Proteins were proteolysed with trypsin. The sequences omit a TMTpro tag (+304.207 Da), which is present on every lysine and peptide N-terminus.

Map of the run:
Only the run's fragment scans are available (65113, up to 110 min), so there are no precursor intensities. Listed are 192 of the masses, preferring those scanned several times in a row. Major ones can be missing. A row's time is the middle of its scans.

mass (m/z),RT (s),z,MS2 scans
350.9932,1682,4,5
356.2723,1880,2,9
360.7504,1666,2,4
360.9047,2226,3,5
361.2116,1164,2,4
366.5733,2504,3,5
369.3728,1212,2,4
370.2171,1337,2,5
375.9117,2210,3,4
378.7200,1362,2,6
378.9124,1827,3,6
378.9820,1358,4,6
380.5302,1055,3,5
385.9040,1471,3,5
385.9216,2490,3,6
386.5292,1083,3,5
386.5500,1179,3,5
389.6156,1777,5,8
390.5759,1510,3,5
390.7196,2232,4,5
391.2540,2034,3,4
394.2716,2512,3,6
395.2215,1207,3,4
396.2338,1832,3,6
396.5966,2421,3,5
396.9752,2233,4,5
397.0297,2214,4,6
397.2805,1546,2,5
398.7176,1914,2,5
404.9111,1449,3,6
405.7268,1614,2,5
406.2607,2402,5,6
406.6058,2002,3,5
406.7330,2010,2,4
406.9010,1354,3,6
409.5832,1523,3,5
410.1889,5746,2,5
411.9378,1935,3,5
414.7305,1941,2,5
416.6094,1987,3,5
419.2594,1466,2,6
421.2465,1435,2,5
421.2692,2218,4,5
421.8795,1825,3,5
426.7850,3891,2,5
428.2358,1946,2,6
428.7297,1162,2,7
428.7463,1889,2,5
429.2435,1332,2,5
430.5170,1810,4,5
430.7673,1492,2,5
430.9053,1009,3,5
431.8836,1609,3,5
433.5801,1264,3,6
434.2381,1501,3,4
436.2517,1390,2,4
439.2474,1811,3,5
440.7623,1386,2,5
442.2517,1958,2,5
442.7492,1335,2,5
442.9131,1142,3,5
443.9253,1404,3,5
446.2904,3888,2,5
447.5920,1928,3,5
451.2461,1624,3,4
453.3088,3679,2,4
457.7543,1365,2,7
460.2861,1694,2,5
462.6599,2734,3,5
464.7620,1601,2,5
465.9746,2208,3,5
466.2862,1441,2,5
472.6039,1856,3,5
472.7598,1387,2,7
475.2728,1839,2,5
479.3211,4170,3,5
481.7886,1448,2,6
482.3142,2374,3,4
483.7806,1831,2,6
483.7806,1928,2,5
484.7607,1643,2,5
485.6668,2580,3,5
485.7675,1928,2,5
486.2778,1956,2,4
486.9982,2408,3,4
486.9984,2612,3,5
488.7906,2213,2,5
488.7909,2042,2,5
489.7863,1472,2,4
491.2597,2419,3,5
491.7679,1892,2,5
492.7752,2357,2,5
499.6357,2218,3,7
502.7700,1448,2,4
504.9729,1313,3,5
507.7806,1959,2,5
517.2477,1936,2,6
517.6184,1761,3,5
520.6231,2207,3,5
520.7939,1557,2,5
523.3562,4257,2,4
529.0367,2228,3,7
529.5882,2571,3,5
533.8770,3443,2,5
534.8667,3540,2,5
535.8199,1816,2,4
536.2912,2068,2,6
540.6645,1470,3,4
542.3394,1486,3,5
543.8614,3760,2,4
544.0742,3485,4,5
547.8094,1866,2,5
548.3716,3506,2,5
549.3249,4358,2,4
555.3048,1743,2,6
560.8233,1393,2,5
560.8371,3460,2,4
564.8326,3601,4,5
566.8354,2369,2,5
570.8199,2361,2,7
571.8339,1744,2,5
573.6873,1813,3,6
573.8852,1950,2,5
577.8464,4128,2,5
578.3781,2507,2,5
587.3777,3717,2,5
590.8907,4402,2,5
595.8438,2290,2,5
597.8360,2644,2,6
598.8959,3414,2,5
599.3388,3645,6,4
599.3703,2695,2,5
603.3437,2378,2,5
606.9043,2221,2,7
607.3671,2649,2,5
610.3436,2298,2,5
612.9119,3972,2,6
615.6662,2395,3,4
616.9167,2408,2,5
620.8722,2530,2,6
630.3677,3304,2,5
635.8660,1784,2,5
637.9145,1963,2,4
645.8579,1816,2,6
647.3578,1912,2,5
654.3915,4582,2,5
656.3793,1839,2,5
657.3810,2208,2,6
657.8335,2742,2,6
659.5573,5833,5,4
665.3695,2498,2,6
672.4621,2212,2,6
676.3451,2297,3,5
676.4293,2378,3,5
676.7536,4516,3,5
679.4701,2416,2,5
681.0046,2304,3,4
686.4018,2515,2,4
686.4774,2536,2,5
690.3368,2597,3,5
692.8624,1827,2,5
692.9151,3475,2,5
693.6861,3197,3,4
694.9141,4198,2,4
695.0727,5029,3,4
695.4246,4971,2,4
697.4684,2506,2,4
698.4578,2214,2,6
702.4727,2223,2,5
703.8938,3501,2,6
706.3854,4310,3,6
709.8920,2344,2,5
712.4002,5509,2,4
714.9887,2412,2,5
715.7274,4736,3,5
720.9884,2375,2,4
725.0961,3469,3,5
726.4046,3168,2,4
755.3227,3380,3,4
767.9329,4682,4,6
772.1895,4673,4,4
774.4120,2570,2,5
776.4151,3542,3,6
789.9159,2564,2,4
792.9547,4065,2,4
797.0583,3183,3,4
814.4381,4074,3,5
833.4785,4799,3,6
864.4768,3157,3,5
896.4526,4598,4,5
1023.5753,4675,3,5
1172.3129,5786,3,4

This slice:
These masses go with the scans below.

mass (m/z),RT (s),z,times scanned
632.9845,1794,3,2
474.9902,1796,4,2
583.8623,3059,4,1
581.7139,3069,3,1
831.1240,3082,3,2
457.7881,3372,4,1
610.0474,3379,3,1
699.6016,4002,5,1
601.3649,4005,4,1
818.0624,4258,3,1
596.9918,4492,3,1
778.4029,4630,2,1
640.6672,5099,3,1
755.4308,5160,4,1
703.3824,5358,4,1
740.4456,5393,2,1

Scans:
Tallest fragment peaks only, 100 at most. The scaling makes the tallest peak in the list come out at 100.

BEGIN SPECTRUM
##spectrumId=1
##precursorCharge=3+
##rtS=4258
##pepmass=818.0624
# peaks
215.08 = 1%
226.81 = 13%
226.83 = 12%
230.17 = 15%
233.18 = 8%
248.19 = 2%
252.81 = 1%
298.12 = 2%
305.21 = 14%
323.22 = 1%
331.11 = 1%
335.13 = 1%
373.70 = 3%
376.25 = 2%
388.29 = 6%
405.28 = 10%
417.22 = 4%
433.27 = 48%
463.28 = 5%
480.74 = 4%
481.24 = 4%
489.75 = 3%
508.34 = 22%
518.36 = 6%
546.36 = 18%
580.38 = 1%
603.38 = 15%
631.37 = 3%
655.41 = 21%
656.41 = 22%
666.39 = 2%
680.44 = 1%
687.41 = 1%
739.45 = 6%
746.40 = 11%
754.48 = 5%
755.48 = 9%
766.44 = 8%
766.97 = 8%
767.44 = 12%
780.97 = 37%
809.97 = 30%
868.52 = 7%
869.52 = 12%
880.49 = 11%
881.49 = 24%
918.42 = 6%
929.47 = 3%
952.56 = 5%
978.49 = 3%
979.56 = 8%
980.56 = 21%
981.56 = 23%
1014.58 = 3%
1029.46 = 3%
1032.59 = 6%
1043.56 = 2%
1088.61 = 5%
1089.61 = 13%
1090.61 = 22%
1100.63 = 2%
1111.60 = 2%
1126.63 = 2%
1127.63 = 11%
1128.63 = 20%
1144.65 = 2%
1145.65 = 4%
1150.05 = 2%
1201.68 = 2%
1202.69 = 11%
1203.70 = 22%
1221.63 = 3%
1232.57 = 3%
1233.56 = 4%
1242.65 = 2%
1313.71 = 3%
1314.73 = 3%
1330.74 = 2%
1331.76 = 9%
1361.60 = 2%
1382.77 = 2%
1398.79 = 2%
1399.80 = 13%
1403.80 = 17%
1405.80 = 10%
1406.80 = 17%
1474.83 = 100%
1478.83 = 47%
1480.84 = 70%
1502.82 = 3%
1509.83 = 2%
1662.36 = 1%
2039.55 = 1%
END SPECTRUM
Fragment matches:
* 305.21 = tag ion
* 376.25 = b1
* 417.22 = y4
* 463.28 = b2
* 603.38 = a4
* 631.37 = b4
* 746.40 = b5
* 918.42 = y9
* 978.49 = b7
* 1029.46 = y10-17
* 1232.57 = y11
* 1233.56 = y11 13C
* 1361.60 = y12
Putative peptide: ASPADMTLEWQESGVEGANR, fairly confident

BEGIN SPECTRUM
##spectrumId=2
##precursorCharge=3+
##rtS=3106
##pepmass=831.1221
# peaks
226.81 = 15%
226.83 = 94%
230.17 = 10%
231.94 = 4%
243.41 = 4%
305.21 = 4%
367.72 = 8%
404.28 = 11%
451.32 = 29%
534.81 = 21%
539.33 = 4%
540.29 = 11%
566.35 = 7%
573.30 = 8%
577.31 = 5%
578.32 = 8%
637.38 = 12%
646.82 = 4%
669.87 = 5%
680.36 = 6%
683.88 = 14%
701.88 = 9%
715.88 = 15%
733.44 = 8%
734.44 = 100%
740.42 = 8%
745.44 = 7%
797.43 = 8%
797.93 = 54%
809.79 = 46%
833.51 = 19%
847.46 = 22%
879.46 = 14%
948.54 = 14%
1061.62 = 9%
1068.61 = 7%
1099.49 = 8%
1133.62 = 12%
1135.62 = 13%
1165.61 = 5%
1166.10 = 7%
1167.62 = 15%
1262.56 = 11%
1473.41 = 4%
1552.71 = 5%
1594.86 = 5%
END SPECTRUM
Fragment matches:
* 305.21 = tag ion
* 367.72 = y4^2
* 451.32 = y1
* 534.81 = b4^2
* 566.35 = y2
* 578.32 = b5^2
* 637.38 = y3
* 680.36 = b7^2
* 715.88 = b8^2
* 734.44 = y4
* 809.79 = precursor-64^3
* 833.51 = y5
* 879.46 = b11^2
* 948.54 = y6
* 1061.62 = y7
* 1068.61 = b4
* 1594.86 = b10-64
Putative peptide: SEKDSM[Oxidation]GAIDVPADK, confident

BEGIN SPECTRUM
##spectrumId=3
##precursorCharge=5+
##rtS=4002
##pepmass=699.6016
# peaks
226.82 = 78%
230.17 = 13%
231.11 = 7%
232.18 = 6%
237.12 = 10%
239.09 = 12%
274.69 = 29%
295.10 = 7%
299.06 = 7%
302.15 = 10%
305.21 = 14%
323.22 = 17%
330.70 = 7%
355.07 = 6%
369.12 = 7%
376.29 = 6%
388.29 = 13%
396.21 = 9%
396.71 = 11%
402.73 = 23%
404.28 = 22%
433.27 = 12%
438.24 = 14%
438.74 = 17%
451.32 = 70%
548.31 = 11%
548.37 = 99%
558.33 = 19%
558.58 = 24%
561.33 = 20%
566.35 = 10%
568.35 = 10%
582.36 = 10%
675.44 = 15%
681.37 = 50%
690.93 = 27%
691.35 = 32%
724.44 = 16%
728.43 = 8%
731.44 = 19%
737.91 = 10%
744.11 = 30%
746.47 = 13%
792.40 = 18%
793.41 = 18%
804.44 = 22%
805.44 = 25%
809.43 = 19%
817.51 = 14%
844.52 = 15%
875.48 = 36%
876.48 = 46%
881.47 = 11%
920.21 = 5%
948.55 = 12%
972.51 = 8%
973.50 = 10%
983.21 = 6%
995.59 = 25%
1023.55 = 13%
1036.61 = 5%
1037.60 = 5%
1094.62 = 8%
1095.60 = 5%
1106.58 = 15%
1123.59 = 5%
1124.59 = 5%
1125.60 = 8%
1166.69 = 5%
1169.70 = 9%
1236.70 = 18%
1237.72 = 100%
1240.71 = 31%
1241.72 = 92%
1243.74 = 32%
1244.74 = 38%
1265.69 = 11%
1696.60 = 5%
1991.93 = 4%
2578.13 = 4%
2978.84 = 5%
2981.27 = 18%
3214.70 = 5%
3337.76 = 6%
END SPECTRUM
Fragment matches: none made
Putative peptide: unknown

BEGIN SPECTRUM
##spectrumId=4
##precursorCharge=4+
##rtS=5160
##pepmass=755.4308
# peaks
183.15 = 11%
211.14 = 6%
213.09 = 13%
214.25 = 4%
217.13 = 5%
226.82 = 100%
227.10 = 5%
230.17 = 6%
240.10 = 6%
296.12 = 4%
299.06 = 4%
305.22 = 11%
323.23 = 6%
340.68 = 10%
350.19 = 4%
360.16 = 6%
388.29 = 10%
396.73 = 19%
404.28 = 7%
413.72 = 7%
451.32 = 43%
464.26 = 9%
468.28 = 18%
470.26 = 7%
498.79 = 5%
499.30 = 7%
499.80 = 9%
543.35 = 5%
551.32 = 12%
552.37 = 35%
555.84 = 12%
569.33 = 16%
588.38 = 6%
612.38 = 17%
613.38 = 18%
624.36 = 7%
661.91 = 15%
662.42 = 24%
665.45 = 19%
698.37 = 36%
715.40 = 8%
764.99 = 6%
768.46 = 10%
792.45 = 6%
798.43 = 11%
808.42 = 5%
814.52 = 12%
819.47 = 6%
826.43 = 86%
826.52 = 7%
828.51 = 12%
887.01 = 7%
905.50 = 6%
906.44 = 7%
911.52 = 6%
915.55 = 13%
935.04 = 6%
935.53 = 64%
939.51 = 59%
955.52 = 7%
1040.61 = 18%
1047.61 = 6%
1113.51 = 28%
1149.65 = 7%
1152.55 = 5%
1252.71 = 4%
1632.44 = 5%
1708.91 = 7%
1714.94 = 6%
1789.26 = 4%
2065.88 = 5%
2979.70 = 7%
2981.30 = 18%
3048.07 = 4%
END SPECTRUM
Fragment matches:
* 183.15 = LP-28 internal
* 211.14 = LP internal
* 305.22 = tag ion
* 360.16 = PFD internal
* 451.32 = y1
* 468.28 = b1
* 551.32 = b2-18
* 552.37 = y2
* 569.33 = b2
* 665.45 = y3
* 698.37 = b3
* 792.45 = PFDK internal
* 798.43 = a4
* 808.42 = b4-18
* 826.43 = b4
* 828.51 = y4
* 887.01 = y9^2
* 911.52 = a5
* 915.55 = y5
* 935.53 = y10^2
* 939.51 = b5
* 955.52 = PFDKY internal
* 1040.61 = y12^2
* 1149.65 = b7
Putative peptide: YTEQLPLPFDKYSYLTK, confident

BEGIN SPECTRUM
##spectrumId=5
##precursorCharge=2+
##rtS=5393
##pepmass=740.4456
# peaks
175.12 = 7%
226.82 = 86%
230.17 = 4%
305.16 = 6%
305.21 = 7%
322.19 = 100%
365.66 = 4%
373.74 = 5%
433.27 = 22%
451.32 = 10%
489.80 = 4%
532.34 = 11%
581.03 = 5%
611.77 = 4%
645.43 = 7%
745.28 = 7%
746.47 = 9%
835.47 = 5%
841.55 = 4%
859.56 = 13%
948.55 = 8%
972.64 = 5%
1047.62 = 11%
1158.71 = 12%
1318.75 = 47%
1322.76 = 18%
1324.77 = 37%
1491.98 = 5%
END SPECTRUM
Fragment matches:
* 175.12 = y1
* 305.16 = y2-17
* 305.21 = tag ion
* 322.19 = y2
* 433.27 = b1
* 532.34 = b2
* 645.43 = b3
* 746.47 = b4
* 835.47 = y7
* 841.55 = b5-18
* 859.56 = b5
* 948.55 = y8
* 972.64 = b6
* 1047.62 = y9
* 1158.71 = b8
Putative peptide: QVLTLIADFR, confident

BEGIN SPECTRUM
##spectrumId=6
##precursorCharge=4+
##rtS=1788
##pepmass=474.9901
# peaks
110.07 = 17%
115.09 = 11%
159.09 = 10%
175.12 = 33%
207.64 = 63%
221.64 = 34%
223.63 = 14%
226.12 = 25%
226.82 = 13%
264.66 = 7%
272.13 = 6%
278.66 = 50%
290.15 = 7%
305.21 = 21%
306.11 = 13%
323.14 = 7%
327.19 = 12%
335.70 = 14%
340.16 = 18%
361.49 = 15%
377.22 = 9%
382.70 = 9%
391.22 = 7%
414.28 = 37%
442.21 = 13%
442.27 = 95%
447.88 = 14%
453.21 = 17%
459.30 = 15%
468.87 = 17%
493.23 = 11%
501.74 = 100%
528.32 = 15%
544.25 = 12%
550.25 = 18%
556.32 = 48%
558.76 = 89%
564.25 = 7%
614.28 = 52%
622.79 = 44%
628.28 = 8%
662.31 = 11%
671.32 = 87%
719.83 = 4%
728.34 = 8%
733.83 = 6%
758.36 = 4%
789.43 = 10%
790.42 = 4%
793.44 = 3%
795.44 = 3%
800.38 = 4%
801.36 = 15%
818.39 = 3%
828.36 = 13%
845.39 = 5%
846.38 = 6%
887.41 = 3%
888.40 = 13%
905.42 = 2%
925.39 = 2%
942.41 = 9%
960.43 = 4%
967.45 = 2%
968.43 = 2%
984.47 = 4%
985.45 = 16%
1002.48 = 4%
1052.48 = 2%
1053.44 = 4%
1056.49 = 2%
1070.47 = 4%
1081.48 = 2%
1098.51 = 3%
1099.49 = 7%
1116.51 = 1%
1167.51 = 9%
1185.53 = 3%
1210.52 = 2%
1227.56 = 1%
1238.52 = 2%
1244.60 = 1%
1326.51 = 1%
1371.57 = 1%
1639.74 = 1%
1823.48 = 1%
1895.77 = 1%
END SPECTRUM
Fragment matches:
* 110.07 = immonium H
* 159.09 = immonium W
* 175.12 = y1
* 221.64 = b1^2
* 223.63 = y3^2
* 226.12 = PQ internal
* 272.13 = y2-18
* 278.66 = b2^2
* 290.15 = y2
* 305.21 = tag ion
* 327.19 = b3^2
* 340.16 = NPQ internal
* 382.70 = b4-17^2
* 391.22 = b4^2
* 414.28 = a1
* 442.27 = b1
* 447.88 = y11^3
* 453.21 = y7^2
* 493.23 = y8-17^2
* 501.74 = y8^2
* 528.32 = a2
* 544.25 = y4-17
* 550.25 = y9-17^2
* 556.32 = b2
* 558.76 = y9^2
* 614.28 = y10-17^2
* 622.79 = y10^2
* 662.31 = y11-18^2
* 671.32 = y11^2
* 719.83 = y12-17^2
* 728.34 = y12^2
* 800.38 = y6-18
* 801.36 = y6-17
* 818.39 = y6
* 887.41 = y7-18
* 888.40 = y7-17
* 905.42 = y7
* 984.47 = y8-18
* 985.45 = y8-17
* 1002.48 = y8
* 1098.51 = y9-18
* 1099.49 = y9-17
* 1116.51 = y9
* 1227.56 = y10-17
Putative peptide: HNPQNPSWADRDR, confident

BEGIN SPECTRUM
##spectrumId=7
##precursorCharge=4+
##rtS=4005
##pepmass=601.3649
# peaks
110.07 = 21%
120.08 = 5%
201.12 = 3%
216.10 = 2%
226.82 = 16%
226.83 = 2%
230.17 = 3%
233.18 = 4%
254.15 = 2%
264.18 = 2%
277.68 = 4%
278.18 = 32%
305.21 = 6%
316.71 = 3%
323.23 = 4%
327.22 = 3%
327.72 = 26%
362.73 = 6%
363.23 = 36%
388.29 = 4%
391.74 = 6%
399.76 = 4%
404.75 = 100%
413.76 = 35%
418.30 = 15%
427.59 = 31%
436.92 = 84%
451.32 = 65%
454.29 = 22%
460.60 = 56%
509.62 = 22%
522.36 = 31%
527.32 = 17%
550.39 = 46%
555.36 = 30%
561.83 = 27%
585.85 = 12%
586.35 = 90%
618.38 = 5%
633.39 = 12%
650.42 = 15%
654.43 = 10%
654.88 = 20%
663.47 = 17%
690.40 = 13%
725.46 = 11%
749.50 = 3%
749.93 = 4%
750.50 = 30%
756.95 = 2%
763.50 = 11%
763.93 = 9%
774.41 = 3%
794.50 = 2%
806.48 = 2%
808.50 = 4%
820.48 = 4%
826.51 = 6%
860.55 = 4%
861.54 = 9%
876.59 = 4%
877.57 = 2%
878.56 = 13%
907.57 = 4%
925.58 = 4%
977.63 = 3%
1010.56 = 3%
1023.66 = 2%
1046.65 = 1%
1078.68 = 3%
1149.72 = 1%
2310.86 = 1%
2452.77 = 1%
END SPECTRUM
Fragment matches:
* 110.07 = immonium H
* 120.08 = immonium F
* 305.21 = tag ion
* 436.92 = b6^3
* 451.32 = y1
* 460.60 = b7^3
* 509.62 = b8^3
* 522.36 = y2
* 586.35 = b5^2
* 633.39 = y3-17
* 650.42 = y3
* 654.88 = b6^2
* 690.40 = b7^2
* 763.50 = y4
* 763.93 = b8^2
* 820.48 = b9^2
* 876.59 = y5
* 1023.66 = y6
Putative peptide: VKGYDHAFLLQAK, confident
Another precursor seems to contribute: IHVATVQSLVK [z=3] - y2 550.39, b2 555.36, b3 654.43, y3 663.47, b4 725.46, y4 750.50, b5 826.51, y5 878.56, b6 925.58, y6 977.63, y7 1078.68, y8 1149.72

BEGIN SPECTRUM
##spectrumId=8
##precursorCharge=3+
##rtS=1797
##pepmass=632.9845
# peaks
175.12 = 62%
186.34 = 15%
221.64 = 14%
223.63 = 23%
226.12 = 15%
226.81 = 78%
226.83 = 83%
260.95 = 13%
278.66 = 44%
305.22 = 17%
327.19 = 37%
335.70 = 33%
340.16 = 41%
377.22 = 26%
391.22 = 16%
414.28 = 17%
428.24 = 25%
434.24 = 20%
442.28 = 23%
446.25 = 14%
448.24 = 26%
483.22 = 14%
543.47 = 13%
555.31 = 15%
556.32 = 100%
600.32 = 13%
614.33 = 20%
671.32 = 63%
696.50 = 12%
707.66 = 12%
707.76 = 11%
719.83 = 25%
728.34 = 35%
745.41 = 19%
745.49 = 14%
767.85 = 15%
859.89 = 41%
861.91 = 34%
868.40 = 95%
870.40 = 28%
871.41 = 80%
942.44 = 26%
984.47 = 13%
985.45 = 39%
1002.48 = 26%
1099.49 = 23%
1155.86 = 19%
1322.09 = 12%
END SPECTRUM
Same neutral mass as scan 6, at another charge and at about the same time. Recurring here: that scan's b2^2, b3^2, b4^2, y1, y3^2, y8, y11^2 and y12^2.
Fragment matches:
* 175.12 = y1
* 221.64 = b1^2
* 223.63 = y3^2
* 226.12 = PQ internal
* 278.66 = b2^2
* 305.22 = tag ion
* 327.19 = b3^2
* 340.16 = NPQ internal
* 391.22 = b4^2
* 414.28 = a1
* 428.24 = y3-18
* 442.28 = b1
* 446.25 = y3
* 448.24 = b5^2
* 556.32 = b2
* 671.32 = y11^2
* 719.83 = y12-17^2
* 728.34 = y12^2
* 861.91 = b12^2
* 984.47 = y8-18
* 985.45 = y8-17
* 1002.48 = y8
* 1099.49 = y9-17
Putative peptide: HNPQNPSWADRDR, confident

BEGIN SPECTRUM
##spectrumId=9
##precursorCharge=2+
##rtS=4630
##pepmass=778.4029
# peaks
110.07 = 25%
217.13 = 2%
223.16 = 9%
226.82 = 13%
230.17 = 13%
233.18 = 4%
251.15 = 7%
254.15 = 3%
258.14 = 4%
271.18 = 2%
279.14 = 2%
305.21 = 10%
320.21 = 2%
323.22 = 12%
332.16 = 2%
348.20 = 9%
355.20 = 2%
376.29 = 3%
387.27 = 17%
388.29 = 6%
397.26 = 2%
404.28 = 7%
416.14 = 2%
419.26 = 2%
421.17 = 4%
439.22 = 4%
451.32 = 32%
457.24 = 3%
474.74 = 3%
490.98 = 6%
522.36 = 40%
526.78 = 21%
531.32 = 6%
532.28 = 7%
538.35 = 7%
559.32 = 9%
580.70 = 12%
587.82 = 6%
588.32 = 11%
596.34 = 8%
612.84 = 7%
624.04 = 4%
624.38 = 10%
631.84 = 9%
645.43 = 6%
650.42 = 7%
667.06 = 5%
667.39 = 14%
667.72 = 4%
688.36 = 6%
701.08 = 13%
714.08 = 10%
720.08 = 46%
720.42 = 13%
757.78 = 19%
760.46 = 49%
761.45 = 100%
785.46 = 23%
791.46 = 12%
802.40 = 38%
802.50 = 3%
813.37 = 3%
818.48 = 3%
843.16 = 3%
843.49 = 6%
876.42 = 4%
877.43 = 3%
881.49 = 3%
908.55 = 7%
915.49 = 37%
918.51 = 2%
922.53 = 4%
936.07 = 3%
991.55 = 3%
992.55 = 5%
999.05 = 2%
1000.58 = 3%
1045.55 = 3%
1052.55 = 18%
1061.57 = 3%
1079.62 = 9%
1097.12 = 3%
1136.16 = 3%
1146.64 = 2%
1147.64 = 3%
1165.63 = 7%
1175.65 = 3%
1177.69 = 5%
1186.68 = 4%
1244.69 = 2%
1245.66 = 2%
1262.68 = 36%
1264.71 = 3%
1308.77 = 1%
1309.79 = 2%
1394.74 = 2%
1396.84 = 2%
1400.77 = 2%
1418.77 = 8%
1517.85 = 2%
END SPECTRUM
Fragment matches: none made
Putative peptide: no peptide assigned

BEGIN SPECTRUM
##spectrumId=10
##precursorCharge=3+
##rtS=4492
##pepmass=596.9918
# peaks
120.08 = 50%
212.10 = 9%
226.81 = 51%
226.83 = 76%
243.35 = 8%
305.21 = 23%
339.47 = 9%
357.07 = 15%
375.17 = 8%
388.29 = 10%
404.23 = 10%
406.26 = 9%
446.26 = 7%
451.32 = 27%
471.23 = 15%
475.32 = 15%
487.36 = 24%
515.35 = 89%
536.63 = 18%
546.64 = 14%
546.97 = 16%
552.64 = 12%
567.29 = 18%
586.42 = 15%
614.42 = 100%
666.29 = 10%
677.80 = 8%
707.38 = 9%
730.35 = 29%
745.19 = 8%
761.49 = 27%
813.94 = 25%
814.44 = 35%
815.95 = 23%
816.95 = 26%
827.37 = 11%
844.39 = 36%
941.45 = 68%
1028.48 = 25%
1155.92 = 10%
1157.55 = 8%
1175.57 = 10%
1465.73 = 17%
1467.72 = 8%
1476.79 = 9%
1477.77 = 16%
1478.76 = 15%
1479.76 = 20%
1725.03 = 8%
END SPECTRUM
Fragment matches:
* 120.08 = immonium F
* 212.10 = PN internal
* 305.21 = tag ion
* 375.17 = PNY internal
* 404.23 = y3
* 471.23 = y7^2
* 487.36 = a2
* 515.35 = b2
* 567.29 = y4
* 586.42 = a3
* 614.42 = b3
* 666.29 = PNYYQ internal
* 730.35 = y5
* 761.49 = b4
* 827.37 = y6-17
* 844.39 = y6
* 941.45 = y7
* 1028.48 = y8
Putative peptide: PLVFSPNYYQTR, confident

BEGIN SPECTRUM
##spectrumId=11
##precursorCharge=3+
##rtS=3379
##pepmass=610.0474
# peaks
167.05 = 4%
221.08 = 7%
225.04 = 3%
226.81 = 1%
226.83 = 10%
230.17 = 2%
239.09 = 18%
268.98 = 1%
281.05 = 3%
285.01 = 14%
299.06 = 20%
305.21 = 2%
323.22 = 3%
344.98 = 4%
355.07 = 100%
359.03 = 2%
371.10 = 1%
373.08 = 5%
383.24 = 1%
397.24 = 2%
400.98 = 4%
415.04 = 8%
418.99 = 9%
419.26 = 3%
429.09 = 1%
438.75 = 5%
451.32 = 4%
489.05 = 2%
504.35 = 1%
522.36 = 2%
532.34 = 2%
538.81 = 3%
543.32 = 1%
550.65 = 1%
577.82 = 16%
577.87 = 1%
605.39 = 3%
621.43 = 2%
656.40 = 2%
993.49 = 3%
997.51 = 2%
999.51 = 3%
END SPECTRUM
Fragment matches:
* 305.21 = tag ion
* 397.24 = b4^2
* 438.75 = b5-18^2
* 451.32 = y1
* 504.35 = y2-18
* 522.36 = y2
* 538.81 = b7-18^2
* 543.32 = b2
* 577.87 = y8-18^2
* 621.43 = y3
* 656.40 = b3
Putative peptide: THLHTLSLVAK, fairly confident

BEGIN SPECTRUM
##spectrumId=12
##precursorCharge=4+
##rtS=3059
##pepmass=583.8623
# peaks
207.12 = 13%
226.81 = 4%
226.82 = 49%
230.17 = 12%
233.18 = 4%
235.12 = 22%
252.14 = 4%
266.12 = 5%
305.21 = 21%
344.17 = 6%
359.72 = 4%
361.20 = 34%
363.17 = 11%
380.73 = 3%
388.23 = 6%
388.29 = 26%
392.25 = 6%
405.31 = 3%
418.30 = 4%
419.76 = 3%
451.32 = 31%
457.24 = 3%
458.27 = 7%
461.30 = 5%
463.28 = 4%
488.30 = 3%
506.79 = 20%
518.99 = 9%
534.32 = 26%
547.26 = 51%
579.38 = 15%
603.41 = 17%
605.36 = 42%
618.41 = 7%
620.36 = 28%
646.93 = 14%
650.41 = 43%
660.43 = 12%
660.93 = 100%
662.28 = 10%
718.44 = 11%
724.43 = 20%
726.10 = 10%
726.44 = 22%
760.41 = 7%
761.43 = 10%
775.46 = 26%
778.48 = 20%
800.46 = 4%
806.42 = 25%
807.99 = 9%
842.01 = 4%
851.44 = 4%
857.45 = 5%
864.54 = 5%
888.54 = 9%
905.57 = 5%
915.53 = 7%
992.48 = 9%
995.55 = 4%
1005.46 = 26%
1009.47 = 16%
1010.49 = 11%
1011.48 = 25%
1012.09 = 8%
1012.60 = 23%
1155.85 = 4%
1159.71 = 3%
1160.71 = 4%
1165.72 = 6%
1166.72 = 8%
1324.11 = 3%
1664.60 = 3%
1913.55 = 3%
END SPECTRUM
Fragment matches:
* 207.12 = PH-28 internal
* 235.12 = PH internal
* 266.12 = HQ internal
* 305.21 = tag ion
* 363.17 = PHQ internal
* 392.25 = b1
* 451.32 = y1
* 458.27 = y5^2
* 463.28 = b2
* 506.79 = y6^2
* 518.99 = b10^3
* 534.32 = b3
* 579.38 = y2
* 603.41 = GLK internal
* 605.36 = b4
* 650.41 = y3
* 660.93 = b8^2
* 718.44 = b5
* 761.43 = y4-17
* 775.46 = b6
* 778.48 = y4
* 807.99 = y9^2
* 842.01 = b11^2
* 864.54 = y10^2
* 888.54 = b7
* 915.53 = y5
* 995.55 = y6-17
* 1166.72 = precursor^2
Putative peptide: SAAALGLKPHQAQK, confident

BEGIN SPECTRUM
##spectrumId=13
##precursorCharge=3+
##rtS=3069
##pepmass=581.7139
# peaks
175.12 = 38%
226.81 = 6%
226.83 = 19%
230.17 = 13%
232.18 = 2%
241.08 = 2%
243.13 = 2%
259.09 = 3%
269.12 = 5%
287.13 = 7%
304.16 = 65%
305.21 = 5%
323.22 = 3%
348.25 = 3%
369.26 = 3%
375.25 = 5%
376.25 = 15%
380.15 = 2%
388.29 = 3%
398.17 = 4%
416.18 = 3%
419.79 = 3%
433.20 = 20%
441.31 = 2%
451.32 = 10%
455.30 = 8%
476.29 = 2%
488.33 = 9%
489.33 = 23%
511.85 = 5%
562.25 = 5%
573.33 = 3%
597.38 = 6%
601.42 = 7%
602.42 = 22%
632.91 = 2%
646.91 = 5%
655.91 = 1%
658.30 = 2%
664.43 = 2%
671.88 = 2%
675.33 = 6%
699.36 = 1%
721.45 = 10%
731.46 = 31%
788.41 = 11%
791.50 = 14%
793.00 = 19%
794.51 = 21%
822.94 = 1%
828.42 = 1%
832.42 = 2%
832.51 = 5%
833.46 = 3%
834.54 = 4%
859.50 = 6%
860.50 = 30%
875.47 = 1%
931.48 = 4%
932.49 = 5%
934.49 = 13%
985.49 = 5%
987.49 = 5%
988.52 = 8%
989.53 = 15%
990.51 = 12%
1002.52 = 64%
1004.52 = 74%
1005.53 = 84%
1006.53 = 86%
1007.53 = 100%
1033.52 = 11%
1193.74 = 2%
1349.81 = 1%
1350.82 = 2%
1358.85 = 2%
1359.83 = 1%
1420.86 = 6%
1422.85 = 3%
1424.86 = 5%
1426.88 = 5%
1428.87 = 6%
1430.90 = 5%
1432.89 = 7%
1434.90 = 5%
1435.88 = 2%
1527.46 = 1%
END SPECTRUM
Fragment matches:
* 305.21 = tag ion
* 369.26 = b1^2
* 419.79 = b2^2
* 451.32 = y1
* 455.30 = b3^2
* 511.85 = b4^2
* 597.38 = b6^2
* 646.91 = b7^2
* 664.43 = y3
* 721.45 = y4
* 834.54 = y5
* 1193.74 = b6
Putative peptide: KTALGNVK, fairly confident
Another precursor seems to contribute: ALLEEER [z=2] - y1 175.12, y2 304.16, y3 433.20, b2 489.33, y4 562.25, b3 602.42, y5 675.33, b4 731.46, y6 788.41, b5 860.50

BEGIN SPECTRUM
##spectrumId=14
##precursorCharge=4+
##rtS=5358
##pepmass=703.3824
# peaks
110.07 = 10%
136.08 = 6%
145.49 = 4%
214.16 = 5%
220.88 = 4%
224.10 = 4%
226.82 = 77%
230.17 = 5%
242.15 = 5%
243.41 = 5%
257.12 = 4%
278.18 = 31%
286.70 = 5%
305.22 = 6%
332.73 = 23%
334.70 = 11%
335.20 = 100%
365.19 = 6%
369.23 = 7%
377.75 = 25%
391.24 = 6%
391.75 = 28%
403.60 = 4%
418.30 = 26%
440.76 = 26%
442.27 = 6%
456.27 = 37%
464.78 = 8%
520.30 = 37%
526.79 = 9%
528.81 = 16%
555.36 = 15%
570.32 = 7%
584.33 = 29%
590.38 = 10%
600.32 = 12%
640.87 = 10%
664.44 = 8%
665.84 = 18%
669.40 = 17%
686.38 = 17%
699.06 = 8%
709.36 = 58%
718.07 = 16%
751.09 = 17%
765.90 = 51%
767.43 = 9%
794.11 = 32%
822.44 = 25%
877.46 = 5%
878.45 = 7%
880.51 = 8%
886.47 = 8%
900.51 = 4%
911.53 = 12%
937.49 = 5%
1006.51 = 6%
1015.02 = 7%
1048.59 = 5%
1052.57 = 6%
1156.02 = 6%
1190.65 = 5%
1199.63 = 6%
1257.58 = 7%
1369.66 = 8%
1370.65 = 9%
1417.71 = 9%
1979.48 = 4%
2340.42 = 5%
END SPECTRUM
Fragment matches:
* 110.07 = immonium H
* 214.16 = QL-28 internal
* 242.15 = QL internal
* 257.12 = QQ internal
* 278.18 = b2^2
* 305.22 = tag ion
* 332.73 = y3^2
* 335.20 = b3^2
* 365.19 = HNI internal
* 391.75 = b4^2
* 418.30 = b1
* 440.76 = y5^2
* 442.27 = QLLS internal
* 456.27 = b5^2
* 520.30 = b6^2
* 526.79 = y7^2
* 555.36 = b2
* 584.33 = b7^2
* 600.32 = y8^2
* 640.87 = b8^2
* 664.44 = y3
* 665.84 = y9^2
* 669.40 = b3
* 709.36 = y10^2
* 765.90 = y11^2
* 822.44 = y12^2
* 877.46 = y13-18^2
* 880.51 = y5
* 886.47 = y13^2
* 911.53 = b5
* 1006.51 = y15-17^2
* 1015.02 = y15^2
* 1052.57 = y7
* 1199.63 = y8
* 1417.71 = y10
Putative peptide: LHNIEQQLLSMFGDTDGKR, confident

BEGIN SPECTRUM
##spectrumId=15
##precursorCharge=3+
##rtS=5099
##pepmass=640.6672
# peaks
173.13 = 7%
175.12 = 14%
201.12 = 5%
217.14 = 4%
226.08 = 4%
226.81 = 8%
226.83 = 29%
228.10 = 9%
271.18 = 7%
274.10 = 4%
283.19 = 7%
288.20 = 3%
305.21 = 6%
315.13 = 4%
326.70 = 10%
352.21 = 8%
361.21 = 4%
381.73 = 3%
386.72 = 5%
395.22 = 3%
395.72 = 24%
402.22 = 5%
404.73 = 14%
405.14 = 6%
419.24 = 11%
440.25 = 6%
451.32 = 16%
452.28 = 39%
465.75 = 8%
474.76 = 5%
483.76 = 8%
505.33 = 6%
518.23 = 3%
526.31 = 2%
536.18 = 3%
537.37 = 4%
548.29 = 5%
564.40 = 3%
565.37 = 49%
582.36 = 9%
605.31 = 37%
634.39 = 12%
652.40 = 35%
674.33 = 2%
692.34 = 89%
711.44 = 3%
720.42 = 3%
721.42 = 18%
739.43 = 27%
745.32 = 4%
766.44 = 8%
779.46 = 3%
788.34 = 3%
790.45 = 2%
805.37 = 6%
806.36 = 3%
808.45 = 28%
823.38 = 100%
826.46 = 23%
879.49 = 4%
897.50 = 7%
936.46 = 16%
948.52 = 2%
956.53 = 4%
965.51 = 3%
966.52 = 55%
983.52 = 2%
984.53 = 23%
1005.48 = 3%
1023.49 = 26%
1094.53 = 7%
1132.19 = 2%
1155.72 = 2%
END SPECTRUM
Fragment matches:
* 173.13 = LS-28 internal
* 175.12 = y1
* 201.12 = LS internal
* 271.18 = y2-17
* 274.10 = SGE internal
* 288.20 = y2
* 305.21 = tag ion
* 402.22 = y3-17
* 405.14 = MSGE internal
* 419.24 = y3
* 452.28 = b1
* 537.37 = a2
* 548.29 = y4
* 565.37 = b2
* 605.31 = y5
* 634.39 = b3-18
* 652.40 = b3
* 674.33 = y6-18
* 692.34 = y6
* 721.42 = b4-18
* 739.43 = b4
* 805.37 = y7-18
* 806.36 = y7-17
* 808.45 = b5-18
* 823.38 = y7
* 826.46 = b5
* 879.49 = b6-18
* 897.50 = b6
* 936.46 = y8
* 956.53 = a7
* 966.52 = b7-18
* 984.53 = b7
* 1005.48 = y9-18
* 1023.49 = y9
* 1094.53 = y10
Putative peptide: FLSSSASIMSGEMLR, confident

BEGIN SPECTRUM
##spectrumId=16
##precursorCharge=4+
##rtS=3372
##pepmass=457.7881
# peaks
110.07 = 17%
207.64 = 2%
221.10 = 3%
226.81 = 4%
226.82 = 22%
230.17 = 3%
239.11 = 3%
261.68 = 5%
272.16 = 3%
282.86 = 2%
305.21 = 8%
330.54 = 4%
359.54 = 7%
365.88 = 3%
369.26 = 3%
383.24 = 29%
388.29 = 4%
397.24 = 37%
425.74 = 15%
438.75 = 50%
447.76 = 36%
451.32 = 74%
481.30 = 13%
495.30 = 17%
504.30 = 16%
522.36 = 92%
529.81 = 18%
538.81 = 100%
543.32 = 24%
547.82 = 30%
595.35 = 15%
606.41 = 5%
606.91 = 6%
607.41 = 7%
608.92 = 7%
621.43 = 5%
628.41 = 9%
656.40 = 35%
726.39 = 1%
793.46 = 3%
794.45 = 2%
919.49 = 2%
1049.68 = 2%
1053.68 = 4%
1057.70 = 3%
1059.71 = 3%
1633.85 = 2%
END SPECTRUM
Same neutral mass as scan 11, in a different charge state and at about the same time. The peaks in common include scan 11's b2, b3, b4^2, y1, y2 and y3.
Fragment matches:
* 110.07 = immonium H
* 221.10 = HT-18 internal
* 239.11 = HT internal
* 261.68 = y2^2
* 272.16 = b2^2
* 305.21 = tag ion
* 397.24 = b4^2
* 438.75 = b5-18^2
* 447.76 = b5^2
* 451.32 = y1
* 495.30 = b6-18^2
* 504.30 = b6^2
* 522.36 = y2
* 538.81 = b7-18^2
* 543.32 = b2
* 547.82 = b7^2
* 595.35 = b8-18^2
* 621.43 = y3
* 628.41 = a3
* 656.40 = b3
* 793.46 = b4
Putative peptide: THLHTLSLVAK, confident

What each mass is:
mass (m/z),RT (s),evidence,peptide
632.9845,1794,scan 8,HNPQNPSWADRDR
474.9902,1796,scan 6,HNPQNPSWADRDR
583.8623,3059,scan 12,SAAALGLKPHQAQK
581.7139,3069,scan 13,KTALGNVK
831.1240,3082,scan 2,SEKDSM[Oxidation]GAIDVPADK
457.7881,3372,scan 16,THLHTLSLVAK
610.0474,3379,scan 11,THLHTLSLVAK
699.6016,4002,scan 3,unknown
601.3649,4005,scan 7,VKGYDHAFLLQAK
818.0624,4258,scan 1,ASPADMTLEWQESGVEGANR
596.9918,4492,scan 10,PLVFSPNYYQTR
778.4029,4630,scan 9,unknown
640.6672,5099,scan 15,FLSSSASIMSGEMLR
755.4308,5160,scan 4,YTEQLPLPFDKYSYLTK
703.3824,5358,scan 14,LHNIEQQLLSMFGDTDGKR
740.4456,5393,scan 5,QVLTLIADFR